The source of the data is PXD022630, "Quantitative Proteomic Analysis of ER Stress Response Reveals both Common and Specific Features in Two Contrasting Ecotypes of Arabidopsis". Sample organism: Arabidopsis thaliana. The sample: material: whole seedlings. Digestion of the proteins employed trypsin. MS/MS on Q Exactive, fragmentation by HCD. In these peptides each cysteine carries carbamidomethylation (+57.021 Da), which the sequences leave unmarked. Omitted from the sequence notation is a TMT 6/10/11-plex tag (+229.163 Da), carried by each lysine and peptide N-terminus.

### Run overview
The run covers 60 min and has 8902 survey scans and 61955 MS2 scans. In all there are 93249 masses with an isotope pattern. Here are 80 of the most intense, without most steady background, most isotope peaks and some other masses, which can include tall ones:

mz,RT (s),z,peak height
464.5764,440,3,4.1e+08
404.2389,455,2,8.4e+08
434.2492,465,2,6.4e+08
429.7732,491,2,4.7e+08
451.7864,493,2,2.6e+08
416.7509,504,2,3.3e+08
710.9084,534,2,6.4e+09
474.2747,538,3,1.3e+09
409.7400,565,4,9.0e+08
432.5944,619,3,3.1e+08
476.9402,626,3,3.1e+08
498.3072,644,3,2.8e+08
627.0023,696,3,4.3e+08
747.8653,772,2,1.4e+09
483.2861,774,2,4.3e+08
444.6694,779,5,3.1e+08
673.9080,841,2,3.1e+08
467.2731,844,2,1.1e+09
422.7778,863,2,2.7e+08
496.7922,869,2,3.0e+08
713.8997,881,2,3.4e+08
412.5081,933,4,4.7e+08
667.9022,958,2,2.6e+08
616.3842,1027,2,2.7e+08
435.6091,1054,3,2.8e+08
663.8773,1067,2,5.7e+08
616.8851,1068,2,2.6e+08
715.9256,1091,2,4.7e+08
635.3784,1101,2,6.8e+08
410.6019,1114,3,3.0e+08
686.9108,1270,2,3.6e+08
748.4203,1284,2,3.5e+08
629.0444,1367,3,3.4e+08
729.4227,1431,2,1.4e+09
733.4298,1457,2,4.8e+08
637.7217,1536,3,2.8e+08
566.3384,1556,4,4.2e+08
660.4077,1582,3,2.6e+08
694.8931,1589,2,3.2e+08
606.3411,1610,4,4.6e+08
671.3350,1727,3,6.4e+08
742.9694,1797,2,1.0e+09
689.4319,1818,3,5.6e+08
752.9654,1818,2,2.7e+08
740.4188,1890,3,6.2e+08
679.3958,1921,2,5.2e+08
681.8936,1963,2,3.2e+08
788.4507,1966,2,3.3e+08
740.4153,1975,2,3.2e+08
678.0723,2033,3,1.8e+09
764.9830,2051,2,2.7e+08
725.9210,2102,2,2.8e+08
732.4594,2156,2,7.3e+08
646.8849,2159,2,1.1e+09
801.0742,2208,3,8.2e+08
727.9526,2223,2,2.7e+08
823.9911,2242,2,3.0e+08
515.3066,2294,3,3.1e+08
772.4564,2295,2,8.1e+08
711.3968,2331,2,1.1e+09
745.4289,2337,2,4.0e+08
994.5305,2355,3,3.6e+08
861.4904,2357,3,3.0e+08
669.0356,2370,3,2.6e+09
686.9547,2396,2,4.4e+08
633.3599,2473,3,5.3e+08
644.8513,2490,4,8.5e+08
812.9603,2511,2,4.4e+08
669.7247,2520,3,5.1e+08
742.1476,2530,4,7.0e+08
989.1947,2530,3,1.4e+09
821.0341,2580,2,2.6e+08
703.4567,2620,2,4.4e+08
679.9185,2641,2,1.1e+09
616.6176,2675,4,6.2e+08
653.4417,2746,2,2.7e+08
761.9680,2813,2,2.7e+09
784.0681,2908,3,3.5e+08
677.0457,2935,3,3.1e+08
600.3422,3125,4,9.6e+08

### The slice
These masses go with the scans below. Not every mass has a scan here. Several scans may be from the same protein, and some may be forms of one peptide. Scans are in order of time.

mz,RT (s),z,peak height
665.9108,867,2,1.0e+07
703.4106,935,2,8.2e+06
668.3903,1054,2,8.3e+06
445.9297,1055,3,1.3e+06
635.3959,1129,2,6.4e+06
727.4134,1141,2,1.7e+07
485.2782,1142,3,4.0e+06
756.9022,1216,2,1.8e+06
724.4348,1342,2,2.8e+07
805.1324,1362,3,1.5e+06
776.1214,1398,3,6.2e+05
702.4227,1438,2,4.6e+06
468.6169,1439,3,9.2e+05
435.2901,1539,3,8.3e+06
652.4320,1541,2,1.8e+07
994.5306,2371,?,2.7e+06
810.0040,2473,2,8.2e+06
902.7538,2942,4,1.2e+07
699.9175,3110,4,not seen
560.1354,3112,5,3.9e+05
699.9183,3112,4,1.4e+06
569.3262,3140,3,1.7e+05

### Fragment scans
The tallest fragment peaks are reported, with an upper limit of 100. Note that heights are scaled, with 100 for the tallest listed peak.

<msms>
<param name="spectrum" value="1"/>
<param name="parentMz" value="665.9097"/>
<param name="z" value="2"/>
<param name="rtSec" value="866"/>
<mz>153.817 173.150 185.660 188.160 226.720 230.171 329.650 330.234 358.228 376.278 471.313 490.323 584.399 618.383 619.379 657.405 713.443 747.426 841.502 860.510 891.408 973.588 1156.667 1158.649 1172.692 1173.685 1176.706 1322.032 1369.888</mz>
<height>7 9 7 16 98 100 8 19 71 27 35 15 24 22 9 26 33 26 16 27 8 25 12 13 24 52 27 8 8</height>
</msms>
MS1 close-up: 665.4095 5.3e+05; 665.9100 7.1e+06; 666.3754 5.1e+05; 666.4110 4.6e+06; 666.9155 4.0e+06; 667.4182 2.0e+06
Identified fragments: y1 376.278 | y2 490.323 | y3 618.383 | y4 747.426 | y5 860.510 | y6 973.588 | b1 358.228 | b2 471.313 | b3 584.399 | b4 713.443 | b5 841.502 | a1 330.234 | precursor-NH3++ 657.405 | tag ion 230.171 | y3 M+1 619.379
Plausible peptides:
1. QLLEQNK [high, 90%]

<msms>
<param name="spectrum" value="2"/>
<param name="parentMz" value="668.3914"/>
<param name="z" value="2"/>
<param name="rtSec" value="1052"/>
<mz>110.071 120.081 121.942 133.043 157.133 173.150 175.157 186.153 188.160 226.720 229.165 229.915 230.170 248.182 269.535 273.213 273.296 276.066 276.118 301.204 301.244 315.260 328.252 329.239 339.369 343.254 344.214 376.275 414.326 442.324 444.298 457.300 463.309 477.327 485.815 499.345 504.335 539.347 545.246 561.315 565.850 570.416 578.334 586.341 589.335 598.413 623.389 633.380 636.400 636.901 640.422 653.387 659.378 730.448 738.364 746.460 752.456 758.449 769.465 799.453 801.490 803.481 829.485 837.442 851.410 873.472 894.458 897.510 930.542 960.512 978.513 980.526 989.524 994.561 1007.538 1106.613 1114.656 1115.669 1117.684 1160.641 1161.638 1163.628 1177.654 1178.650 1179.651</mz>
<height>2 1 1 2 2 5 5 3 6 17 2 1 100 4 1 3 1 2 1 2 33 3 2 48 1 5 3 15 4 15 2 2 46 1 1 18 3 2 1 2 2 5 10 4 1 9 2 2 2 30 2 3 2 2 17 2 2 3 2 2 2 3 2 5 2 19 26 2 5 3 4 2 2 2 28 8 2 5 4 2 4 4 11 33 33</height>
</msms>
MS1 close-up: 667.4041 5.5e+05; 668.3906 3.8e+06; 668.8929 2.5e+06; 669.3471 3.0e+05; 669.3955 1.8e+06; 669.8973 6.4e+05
Identified fragments: y1 376.275 | y2 463.309 | y3 578.334 | y4 738.364 | y5 837.442 | y6 894.458 | y7 1007.538 | b1 329.239 | b2 442.324 | b3 499.345 | b4 598.413 | b5 758.449 | b6 873.472 | b7 960.512 | y3-NH3 561.315 | y7-H2O 989.524 | a1 301.244 | a2 414.326 | a4 570.416 | a5 730.448 | precursor-H2O++ 659.378 | int. CD 276.066 | C(cam) immonium 133.043 | tag ion 230.170
Plausible peptides:
1. VIGVCDSK [high, 90%]

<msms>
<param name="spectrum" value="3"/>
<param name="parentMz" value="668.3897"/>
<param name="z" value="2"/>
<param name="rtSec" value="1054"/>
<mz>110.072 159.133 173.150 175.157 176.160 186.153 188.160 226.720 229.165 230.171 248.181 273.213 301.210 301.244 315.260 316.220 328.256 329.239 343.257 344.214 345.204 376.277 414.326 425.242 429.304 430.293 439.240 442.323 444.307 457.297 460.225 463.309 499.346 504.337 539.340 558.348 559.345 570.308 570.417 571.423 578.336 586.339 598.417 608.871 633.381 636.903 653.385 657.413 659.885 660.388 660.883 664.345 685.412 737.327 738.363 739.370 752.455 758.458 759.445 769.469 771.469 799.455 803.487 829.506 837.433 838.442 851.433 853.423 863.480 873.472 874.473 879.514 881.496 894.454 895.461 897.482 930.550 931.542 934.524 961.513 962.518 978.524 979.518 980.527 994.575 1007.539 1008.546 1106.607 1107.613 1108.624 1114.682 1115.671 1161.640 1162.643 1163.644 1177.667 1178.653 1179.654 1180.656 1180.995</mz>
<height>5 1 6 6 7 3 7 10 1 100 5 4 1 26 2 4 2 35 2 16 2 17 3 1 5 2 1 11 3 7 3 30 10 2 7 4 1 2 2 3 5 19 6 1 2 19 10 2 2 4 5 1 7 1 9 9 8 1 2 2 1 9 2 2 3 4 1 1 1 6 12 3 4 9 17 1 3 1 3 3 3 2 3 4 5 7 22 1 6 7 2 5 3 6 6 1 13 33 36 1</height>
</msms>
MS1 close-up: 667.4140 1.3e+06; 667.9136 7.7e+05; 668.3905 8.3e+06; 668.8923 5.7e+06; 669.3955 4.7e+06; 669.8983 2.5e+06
The same precursor as scan 2 and at about the same time. Recurring here: scan 2's b6, y1, y2, y3, y4, y5, y6 and y7.
Identified fragments: y1 376.277 | y2 463.309 | y3 578.336 | y4 738.363 | y5 837.433 | y6 894.454 | y7 1007.539 | b1 329.239 | b2 442.323 | b3 499.346 | b4 598.417 | b6 873.472 | a1 301.244 | a2 414.326 | a4 570.417 | precursor-NH3++ 659.885 | tag ion 230.171
Plausible peptides:
1. VIGVCDSK [high, 90%]

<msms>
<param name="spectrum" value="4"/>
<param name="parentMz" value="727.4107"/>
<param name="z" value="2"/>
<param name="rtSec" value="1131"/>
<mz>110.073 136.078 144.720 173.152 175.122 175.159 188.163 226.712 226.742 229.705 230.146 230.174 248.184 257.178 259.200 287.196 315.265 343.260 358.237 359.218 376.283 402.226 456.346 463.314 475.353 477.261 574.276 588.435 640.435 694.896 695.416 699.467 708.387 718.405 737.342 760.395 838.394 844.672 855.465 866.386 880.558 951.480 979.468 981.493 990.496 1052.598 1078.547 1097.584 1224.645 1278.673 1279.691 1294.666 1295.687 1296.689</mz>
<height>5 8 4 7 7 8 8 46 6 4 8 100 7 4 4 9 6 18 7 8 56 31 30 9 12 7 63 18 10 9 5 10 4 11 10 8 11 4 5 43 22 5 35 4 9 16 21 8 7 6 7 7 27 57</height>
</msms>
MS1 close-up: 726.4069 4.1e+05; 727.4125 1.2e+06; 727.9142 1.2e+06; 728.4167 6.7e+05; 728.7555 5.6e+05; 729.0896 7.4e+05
Identified fragments: y1 376.283 | y2 475.353 | y3 588.435 | y5 880.558 | y7 1052.598 | b1 287.196 | b2 402.226 | b4 574.276 | b5 737.342 | b6 866.386 | b7 979.468 | b8 1078.547 | y4-H2O 699.467 | a1 259.200 | a6 838.394 | a7 951.480 | precursor-H2O++ 718.405 | Y immonium 136.078 | tag ion 230.174
Plausible peptides:
1. GDGDYELVK [very high, 99%]

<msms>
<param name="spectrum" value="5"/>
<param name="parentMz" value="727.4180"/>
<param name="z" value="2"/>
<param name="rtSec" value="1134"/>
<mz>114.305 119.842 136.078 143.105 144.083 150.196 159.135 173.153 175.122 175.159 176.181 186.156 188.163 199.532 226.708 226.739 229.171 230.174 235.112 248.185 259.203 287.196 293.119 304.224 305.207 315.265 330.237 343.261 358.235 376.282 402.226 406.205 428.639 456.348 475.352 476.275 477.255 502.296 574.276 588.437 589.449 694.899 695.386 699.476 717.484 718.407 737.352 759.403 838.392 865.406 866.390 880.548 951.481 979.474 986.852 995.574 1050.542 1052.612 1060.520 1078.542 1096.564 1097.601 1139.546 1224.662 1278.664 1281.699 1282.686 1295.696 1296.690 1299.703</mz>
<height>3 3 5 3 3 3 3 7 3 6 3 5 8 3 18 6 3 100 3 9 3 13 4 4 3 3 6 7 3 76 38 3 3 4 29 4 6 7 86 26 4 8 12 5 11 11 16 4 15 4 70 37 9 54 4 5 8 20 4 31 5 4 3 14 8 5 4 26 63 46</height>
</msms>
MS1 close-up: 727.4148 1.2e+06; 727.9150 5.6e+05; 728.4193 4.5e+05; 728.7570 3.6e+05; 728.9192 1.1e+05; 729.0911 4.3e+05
The same precursor as scan 4 and at about the same time. Shared peaks include scan 4's b6, b7, b8, y1, y2, y3, y5 and y7.
Identified fragments: y1 376.282 | y2 475.352 | y3 588.437 | y4 717.484 | y5 880.548 | y6 995.574 | y7 1052.612 | b1 287.196 | b2 402.226 | b4 574.276 | b6 866.390 | b7 979.474 | b8 1078.542 | y4-H2O 699.476 | a1 259.203 | a6 838.392 | a7 951.481 | a8 1050.542 | precursor-H2O++ 718.407 | int. YE 293.119 | int. YEL 406.205 | Y immonium 136.078 | tag ion 230.174 | y3 M+1 589.449
Plausible peptides:
1. GDGDYELVK [very high, 99%]

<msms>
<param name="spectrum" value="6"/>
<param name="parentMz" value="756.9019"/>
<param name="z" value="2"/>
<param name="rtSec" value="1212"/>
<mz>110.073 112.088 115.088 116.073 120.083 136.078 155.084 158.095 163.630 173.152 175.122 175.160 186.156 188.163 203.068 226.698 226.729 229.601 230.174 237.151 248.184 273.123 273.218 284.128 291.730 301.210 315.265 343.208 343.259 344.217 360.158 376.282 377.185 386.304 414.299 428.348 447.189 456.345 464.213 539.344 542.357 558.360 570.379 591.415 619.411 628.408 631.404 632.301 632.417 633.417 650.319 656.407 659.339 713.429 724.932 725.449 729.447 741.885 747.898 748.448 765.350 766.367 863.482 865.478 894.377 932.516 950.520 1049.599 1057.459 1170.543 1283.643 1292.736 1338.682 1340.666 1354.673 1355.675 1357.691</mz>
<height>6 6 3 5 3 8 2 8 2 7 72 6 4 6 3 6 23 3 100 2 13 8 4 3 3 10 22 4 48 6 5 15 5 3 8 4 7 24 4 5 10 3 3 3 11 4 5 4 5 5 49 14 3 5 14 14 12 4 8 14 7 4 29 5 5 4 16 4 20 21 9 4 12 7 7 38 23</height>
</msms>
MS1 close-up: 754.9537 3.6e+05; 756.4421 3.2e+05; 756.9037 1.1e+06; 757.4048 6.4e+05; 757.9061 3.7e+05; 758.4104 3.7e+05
Identified fragments: y1 175.122 | y3 377.185 | y4 464.213 | y6 650.319 | y7 765.350 | y9 1057.459 | y10 1170.543 | b1 343.259 | b2 456.345 | b3 619.411 | b4 748.448 | b5 863.482 | b6 950.520 | b10 1338.682 | y1-NH3 158.095 | y2-NH3 273.123 | y3-NH3 360.158 | y4-NH3 447.189 | b6-H2O 932.516 | a1 315.265 | a2 428.348 | a3 591.415 | precursor-H2O++ 747.898 | int. DS 203.068 | R-NH3 immonium 112.088 | Y immonium 136.078 | tag ion 230.174
Plausible peptides:
1. LLYEDSVSSDR [very high, 99%]

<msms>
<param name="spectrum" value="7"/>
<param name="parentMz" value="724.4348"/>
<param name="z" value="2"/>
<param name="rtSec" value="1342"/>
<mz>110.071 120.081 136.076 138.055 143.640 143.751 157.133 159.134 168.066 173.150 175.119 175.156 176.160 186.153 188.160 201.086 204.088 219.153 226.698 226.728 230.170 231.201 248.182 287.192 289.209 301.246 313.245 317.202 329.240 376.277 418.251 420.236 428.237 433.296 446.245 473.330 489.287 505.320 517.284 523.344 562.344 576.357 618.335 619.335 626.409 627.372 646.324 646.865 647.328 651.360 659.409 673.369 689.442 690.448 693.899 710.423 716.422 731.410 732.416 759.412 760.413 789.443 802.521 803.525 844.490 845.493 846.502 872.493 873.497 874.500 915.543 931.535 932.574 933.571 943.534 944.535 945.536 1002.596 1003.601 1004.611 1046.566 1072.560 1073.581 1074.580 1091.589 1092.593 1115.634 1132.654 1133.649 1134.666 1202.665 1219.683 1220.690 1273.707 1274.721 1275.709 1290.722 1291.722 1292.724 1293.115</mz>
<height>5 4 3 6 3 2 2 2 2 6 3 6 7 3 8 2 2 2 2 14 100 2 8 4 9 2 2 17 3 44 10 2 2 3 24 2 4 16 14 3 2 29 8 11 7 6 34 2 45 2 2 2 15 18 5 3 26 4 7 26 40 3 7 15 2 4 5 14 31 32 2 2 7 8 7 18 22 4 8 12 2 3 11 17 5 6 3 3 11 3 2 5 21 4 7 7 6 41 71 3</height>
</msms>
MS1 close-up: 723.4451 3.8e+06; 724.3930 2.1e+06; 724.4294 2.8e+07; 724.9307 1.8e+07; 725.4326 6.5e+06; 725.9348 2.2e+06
Identified fragments: y1 376.277 | y2 505.320 | y3 576.357 | y4 689.442 | y5 802.521 | y7 1002.596 | b1 317.202 | b2 446.245 | b3 517.284 | b4 646.324 | b5 759.412 | b6 872.493 | b7 943.534 | b8 1072.560 | b2-H2O 428.237 | a1 289.209 | a2 418.251 | a3 489.287 | a4 618.335 | a5 731.410 | a6 844.490 | a7 915.543 | tag ion 230.170
Plausible peptides:
1. SEAELLAEK [very high, 99%]

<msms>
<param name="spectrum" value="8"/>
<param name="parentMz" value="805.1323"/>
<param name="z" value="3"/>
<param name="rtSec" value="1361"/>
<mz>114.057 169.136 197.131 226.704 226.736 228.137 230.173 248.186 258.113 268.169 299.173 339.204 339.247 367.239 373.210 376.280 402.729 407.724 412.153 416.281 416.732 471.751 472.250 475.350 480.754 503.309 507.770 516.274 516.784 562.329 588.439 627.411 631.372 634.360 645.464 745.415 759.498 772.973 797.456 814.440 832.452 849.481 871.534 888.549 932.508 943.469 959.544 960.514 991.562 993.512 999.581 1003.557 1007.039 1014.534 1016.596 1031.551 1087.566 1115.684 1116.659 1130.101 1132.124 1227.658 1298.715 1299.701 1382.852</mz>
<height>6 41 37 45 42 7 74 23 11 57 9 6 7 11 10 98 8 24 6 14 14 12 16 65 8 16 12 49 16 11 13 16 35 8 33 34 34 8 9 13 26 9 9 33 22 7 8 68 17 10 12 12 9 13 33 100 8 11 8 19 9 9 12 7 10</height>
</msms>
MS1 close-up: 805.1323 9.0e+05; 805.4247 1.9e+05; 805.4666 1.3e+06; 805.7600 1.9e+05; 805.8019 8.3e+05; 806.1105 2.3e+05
Identified fragments: y1 376.280 | y2 475.350 | y3 588.439 | y4 645.464 | y5 759.498 | y6 888.549 | y7 1016.596 | y8 1115.684 | y11 1382.852 | y17++ 999.581 | b2 416.281 | b3 503.309 | b4 631.372 | b5 745.415 | b6 832.452 | b7 960.514 | b8 1031.551 | b10 1227.658 | b11 1298.715 | y6-NH3 871.534 | b6-H2O 814.440 | b7-NH3 943.469 | b8-NH3 1014.534 | a7 932.508 | a8 1003.557 | int. PV-CO 169.136 | int. PV 197.131 | int. VQ 228.137 | int. QE 258.113 | int. APV 268.169 | int. AVQ 299.173 | int. APVA 339.204 | int. PVAV 367.239 | tag ion 230.173 | b11 M+1 1299.701
Plausible peptides:
1. SVSQNSQAPVAVQENGLVK [very high, 99%]

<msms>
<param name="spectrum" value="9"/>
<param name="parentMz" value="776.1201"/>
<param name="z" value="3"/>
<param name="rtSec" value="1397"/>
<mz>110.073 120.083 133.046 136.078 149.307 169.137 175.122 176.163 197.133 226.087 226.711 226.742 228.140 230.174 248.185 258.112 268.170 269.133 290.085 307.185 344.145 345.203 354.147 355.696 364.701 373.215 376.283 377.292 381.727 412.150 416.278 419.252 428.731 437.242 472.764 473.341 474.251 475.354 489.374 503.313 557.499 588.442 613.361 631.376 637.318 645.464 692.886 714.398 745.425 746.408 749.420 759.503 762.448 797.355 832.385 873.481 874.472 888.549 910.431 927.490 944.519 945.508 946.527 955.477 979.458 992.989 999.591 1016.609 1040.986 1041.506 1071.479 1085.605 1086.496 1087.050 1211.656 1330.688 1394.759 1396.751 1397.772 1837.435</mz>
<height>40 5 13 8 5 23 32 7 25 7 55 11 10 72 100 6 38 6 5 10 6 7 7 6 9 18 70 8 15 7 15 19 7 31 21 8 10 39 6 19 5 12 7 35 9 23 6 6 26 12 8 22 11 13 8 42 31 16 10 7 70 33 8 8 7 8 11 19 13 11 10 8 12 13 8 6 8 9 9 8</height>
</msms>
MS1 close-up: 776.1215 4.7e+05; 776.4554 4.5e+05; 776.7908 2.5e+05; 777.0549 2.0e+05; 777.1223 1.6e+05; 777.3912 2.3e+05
Against scan 8, the neutral mass is about 87.04 Da lighter. The peaks in common include scan 8's y1, y2, y3, y4, y5, y6 and y7. Shifted by that mass: scan 8's b3 to 416.278 (b2 here), b6 to 745.425 (b5 here), b7 to 873.481 (b6 here), b8 to 944.519 (b7 here).
Identified fragments: y1 376.283 | y2 475.354 | y3 588.442 | y4 645.464 | y5 759.503 | y6 888.549 | y7 1016.609 | b2 416.278 | b5 745.425 | b6 873.481 | b7 944.519 | y7-NH3 999.591 | b7-NH3 927.490 | int. APV 268.170 | tag ion 230.174 | y1 M+1 377.292 | b6 M+1 874.472 | b7 M+1 945.508 | b7 M+2 946.527
Plausible peptides:
1. VSQNSQAPVAVQENGLVK [high, 90%]
2. VSQSNQAPVAVQENGLVK [very low, 5%]

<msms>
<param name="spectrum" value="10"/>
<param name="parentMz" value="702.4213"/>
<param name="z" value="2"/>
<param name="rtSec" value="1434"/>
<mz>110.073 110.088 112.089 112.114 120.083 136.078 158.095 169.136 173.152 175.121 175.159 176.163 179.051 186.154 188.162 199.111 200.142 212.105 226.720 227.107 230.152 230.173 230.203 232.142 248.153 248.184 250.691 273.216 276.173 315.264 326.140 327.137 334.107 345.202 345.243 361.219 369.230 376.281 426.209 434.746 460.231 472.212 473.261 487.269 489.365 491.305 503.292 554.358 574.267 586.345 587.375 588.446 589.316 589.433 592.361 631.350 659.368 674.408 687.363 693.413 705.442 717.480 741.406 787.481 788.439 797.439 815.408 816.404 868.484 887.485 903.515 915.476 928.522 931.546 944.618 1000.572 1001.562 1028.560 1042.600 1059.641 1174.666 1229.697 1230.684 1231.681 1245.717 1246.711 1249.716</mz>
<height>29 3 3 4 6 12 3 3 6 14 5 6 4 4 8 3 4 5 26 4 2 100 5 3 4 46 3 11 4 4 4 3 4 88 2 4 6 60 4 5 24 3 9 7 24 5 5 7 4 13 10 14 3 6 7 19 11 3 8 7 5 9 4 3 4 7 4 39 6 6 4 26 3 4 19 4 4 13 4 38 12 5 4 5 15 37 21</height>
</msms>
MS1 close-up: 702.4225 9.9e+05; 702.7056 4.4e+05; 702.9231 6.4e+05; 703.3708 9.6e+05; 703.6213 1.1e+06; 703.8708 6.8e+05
Identified fragments: y1 376.281 | y2 489.365 | y4 717.480 | y7 944.618 | y8 1059.641 | b1 345.202 | b2 460.231 | b5 687.363 | b6 816.404 | b7 915.476 | b8 1028.560 | a5 659.368 | a7 887.485 | a8 1000.572 | precursor-H2O++ 693.413 | tag ion 230.173 | a8 M+1 1001.562
Plausible peptides:
1. N(deam)DGGLEVIK [very high, 99%]

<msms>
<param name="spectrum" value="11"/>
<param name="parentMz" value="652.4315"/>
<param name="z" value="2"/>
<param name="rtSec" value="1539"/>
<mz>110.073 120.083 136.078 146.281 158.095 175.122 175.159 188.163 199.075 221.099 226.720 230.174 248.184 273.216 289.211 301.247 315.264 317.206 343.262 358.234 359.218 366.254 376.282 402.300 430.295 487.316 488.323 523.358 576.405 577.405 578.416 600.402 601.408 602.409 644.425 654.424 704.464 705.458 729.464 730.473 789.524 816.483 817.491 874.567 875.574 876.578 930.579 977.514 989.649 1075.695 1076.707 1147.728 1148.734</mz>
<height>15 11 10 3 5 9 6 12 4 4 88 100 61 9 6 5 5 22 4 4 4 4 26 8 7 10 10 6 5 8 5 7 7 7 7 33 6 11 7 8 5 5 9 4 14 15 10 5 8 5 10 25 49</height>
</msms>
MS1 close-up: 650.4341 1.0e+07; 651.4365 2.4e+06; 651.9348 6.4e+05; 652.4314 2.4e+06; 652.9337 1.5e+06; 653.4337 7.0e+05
Identified fragments: y1 376.282 | y3 576.405 | y4 704.464 | y6 874.567 | b1 317.206 | b2 430.295 | b3 487.316 | b4 600.402 | a1 289.211 | a2 402.300 | tag ion 230.174
Plausible peptides:
1. SIGIQSLK [high, 90%]

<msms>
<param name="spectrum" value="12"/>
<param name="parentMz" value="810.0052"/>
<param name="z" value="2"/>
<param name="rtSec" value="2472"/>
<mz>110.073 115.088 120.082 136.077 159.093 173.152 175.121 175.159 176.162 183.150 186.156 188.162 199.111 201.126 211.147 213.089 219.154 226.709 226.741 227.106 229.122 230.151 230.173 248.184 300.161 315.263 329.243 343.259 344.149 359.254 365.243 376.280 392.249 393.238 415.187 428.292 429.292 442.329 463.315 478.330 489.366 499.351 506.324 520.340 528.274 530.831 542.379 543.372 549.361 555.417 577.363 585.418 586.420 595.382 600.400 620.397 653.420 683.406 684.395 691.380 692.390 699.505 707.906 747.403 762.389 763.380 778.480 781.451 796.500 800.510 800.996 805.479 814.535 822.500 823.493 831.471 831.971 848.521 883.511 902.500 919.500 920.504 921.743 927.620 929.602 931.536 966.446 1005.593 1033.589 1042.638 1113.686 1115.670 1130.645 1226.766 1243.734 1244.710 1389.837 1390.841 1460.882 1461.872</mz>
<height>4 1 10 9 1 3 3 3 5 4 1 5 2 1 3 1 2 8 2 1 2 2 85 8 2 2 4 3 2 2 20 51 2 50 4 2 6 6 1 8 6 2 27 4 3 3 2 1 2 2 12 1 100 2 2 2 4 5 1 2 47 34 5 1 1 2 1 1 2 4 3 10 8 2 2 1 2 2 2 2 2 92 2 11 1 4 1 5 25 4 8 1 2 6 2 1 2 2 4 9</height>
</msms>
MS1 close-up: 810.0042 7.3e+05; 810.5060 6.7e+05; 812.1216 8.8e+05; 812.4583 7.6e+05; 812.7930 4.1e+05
Identified fragments: y1 376.280 | y2 489.366 | y3 586.420 | y4 699.505 | y5 814.535 | y6 927.620 | y7 1042.638 | y8 1113.686 | y9 1226.766 | b1 393.238 | b2 506.324 | b3 577.363 | b4 692.390 | b5 805.479 | b6 920.504 | b7 1033.589 | b8 1130.645 | b9 1243.734 | y1-NH3 359.254 | b6-H2O 902.500 | a1 365.243 | a2 478.330 | a7 1005.593 | precursor-H2O++ 800.996 | int. IP-CO 183.150 | int. DL-CO 201.126 | int. IP 211.147 | int. DL 229.122 | int. IAD 300.161 | int. DLD 344.149 | int. ADLD 415.187 | Y immonium 136.077 | tag ion 230.173
Plausible peptides:
1. YIADLDIPIK [very high, 99%]

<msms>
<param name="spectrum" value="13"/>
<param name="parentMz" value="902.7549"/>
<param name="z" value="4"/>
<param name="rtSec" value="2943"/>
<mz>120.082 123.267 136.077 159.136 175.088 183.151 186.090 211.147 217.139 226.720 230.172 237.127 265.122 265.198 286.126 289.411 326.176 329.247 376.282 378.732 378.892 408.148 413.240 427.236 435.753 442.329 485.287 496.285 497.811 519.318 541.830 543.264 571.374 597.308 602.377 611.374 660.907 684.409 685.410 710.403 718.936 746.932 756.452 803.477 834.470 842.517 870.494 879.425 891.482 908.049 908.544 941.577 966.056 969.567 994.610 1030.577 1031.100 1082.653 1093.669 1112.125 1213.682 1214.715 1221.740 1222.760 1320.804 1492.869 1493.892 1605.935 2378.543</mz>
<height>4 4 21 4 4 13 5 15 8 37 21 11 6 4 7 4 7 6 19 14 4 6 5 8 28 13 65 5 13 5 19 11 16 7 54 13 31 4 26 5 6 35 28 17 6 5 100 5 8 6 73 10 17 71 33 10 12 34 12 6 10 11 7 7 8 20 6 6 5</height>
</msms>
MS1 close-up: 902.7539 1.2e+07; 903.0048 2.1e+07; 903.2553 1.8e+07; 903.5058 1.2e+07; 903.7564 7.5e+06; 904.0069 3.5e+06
Identified fragments: none made
Plausible peptides: not identified

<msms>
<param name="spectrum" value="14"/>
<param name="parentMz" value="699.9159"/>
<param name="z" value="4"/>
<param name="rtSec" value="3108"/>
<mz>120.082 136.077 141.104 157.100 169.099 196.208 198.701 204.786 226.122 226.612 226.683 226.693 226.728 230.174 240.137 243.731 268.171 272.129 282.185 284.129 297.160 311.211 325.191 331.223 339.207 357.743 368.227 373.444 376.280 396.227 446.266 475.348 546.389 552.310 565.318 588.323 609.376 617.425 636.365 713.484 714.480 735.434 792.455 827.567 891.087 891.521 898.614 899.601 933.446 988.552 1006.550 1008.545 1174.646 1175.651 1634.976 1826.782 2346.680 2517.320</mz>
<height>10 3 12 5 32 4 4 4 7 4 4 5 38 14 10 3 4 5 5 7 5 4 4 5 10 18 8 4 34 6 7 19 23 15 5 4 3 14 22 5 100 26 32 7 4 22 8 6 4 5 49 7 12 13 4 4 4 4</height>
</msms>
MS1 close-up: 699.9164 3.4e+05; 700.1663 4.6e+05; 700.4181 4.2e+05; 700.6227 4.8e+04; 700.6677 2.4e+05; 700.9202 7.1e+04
Identified fragments: y1 376.280 | y2 475.348 | y3 546.389 | y4 617.425 | y5 714.480 | y5++ 357.743 | y6 827.567 | y7 898.614 | b1 331.223 | b3 565.318 | b4 636.365 | b5 735.434 | b6 792.455 | b7 891.521 | b8 1006.550 | b10 1174.646 | b8-H2O 988.552 | int. PA-CO 141.104 | int. VG 157.100 | int. PA 169.099 | int. GPA 226.122 | int. PAA 240.137 | int. PAV 268.171 | int. GVD 272.129 | int. PAI 282.185 | int. DPA 284.129 | int. VGPA 325.191 | int. PAVA 339.207 | F immonium 120.082 | tag ion 230.174 | b10 M+1 1175.651
Plausible peptides:
1. TFSAVGVDPAIMGVGPAVAIPAAVK [very high, 99%]

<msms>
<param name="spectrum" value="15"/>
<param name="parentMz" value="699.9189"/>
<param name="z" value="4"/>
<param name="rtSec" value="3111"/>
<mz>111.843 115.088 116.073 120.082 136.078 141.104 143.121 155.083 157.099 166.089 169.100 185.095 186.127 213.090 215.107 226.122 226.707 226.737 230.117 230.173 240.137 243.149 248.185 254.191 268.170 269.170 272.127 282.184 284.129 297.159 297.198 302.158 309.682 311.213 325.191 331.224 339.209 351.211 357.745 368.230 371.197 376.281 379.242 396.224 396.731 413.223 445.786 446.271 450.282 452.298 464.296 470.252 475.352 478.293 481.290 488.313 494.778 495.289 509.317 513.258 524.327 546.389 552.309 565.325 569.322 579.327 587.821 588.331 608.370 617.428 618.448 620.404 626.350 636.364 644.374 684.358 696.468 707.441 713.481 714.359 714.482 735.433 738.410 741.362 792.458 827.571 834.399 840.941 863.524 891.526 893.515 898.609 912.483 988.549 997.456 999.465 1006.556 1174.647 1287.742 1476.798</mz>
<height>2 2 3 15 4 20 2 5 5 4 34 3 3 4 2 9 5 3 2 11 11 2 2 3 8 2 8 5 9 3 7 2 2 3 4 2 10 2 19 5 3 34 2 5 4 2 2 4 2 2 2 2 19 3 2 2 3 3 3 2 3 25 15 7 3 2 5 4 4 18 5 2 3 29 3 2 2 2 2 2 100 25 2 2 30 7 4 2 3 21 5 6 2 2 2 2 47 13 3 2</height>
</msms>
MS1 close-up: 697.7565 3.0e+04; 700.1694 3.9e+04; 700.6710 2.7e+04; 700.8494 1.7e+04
The same precursor as scan 14 and at about the same time. Recurring here: that scan's y1, y2, y3, y4, y5, y5++, y6 and y7.
Identified fragments: y1 376.281 | y2 475.352 | y3 546.389 | y4 617.428 | y5 714.482 | y5++ 357.745 | y6 827.571 | y7 898.609 | b1 331.224 | b2 478.293 | b3 565.325 | b4 636.364 | b5 735.433 | b6 792.458 | b7 891.526 | b8 1006.556 | b10 1174.647 | b11 1287.742 | b8-H2O 988.549 | a4 608.370 | a5 707.441 | a7 863.524 | int. PA-CO 141.104 | int. GP 155.083 | int. VG 157.099 | int. PA 169.100 | int. DP-CO 185.095 | int. DP 213.090 | int. VD 215.107 | int. GPA 226.122 | int. PAA 240.137 | int. PAV 268.170 | int. GVD 272.127 | int. PAI 282.184 | int. DPA 284.129 | int. IMG 302.158 | int. VGPA 325.191 | int. PAVA 339.209 | int. VGVD 371.197 | int. PAIM 413.223 | int. PAVAI 452.298 | int. PAIMG 470.252 | int. PAIMGV 569.322 | F immonium 120.082 | tag ion 230.173 | int. PAV M+1 269.170
Plausible peptides:
1. TFSAVGVDPAIMGVGPAVAIPAAVK [very high, 99%]

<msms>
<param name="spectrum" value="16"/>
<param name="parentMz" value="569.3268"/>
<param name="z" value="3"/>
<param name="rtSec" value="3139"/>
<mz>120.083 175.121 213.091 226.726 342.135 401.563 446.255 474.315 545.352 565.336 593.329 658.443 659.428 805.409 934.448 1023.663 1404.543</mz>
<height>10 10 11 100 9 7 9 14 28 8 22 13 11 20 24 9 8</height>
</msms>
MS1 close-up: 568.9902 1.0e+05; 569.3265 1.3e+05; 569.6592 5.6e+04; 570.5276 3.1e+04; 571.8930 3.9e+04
Identified fragments: y1 175.121 | y4 474.315 | y5 545.352 | y6 658.443 | b2 446.255 | b3 593.329 | b5 805.409 | b6 934.448 | a3 565.336 | int. PD 213.091 | int. PDE 342.135 | F immonium 120.083
Plausible peptides:
1. DTFPDELLASVLR as its M+1 isotope [very high, 99%]

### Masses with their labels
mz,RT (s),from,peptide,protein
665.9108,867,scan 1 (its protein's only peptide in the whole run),QLLEQNK,Copia-like retroelement pol polyprotein (O82209) (rests on one peptide)
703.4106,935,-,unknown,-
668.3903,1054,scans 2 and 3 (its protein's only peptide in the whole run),VIGVCDSK,Homoserine dehydrogenase (A0A178U956) (rests on one peptide)
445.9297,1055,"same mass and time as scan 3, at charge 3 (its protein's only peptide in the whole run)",VIGVCDSK,Homoserine dehydrogenase (A0A178U956) (rests on one peptide)
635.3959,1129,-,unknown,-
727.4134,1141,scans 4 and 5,GDGDYELVK,At5g58330
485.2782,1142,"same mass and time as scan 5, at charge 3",GDGDYELVK,At5g58330
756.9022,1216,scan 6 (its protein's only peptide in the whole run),LLYEDSVSSDR,Uncharacterized protein (A0A654FYT1) (rests on one peptide)
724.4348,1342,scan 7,SEAELLAEK,At5g58330
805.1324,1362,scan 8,SVSQNSQAPVAVQENGLVK,At5g58330
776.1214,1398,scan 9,VSQNSQAPVAVQENGLVK,At5g58330
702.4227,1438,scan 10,N(deam)DGGLEVIK,GLN1-3
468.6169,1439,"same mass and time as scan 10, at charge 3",N(deam)DGGLEVIK,GLN1-3
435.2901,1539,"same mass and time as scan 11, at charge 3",SIGIQSLK,PMM
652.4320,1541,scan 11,SIGIQSLK,PMM
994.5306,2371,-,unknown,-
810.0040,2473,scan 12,YIADLDIPIK,PMM
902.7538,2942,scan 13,unknown,-
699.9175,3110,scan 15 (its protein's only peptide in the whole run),TFSAVGVDPAIMGVGPAVAIPAAVK,KAT1 (rests on one peptide)
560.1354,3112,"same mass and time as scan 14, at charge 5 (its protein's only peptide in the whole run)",TFSAVGVDPAIMGVGPAVAIPAAVK,KAT1 (rests on one peptide)
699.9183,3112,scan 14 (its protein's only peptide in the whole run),TFSAVGVDPAIMGVGPAVAIPAAVK,KAT1 (rests on one peptide)
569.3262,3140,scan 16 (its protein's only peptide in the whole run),DTFPDELLASVLR as its M+1 isotope,KAT1 (rests on one peptide)

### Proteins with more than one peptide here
- Scans 4, 5, 7, 8 and 9: 4 peptides of Malate dehydrogenase [NADP], chloroplastic (At5g58330, Q8H1E2). These scans cover residues 54-72, 385-393 and 408-416 of its 443 residues.
- Scans 11 and 12: 2 peptides of Phosphomannomutase (PMM, O80840). These scans cover residues 82-89 and 107-116 of its 246 residues.
- Scans 14, 15 and 16: 2 peptides of 3-ketoacyl-CoA thiolase 1, peroxisomal (KAT1, Q8LF48). These scans cover residues 64-76 and 314-338 of its 443 residues.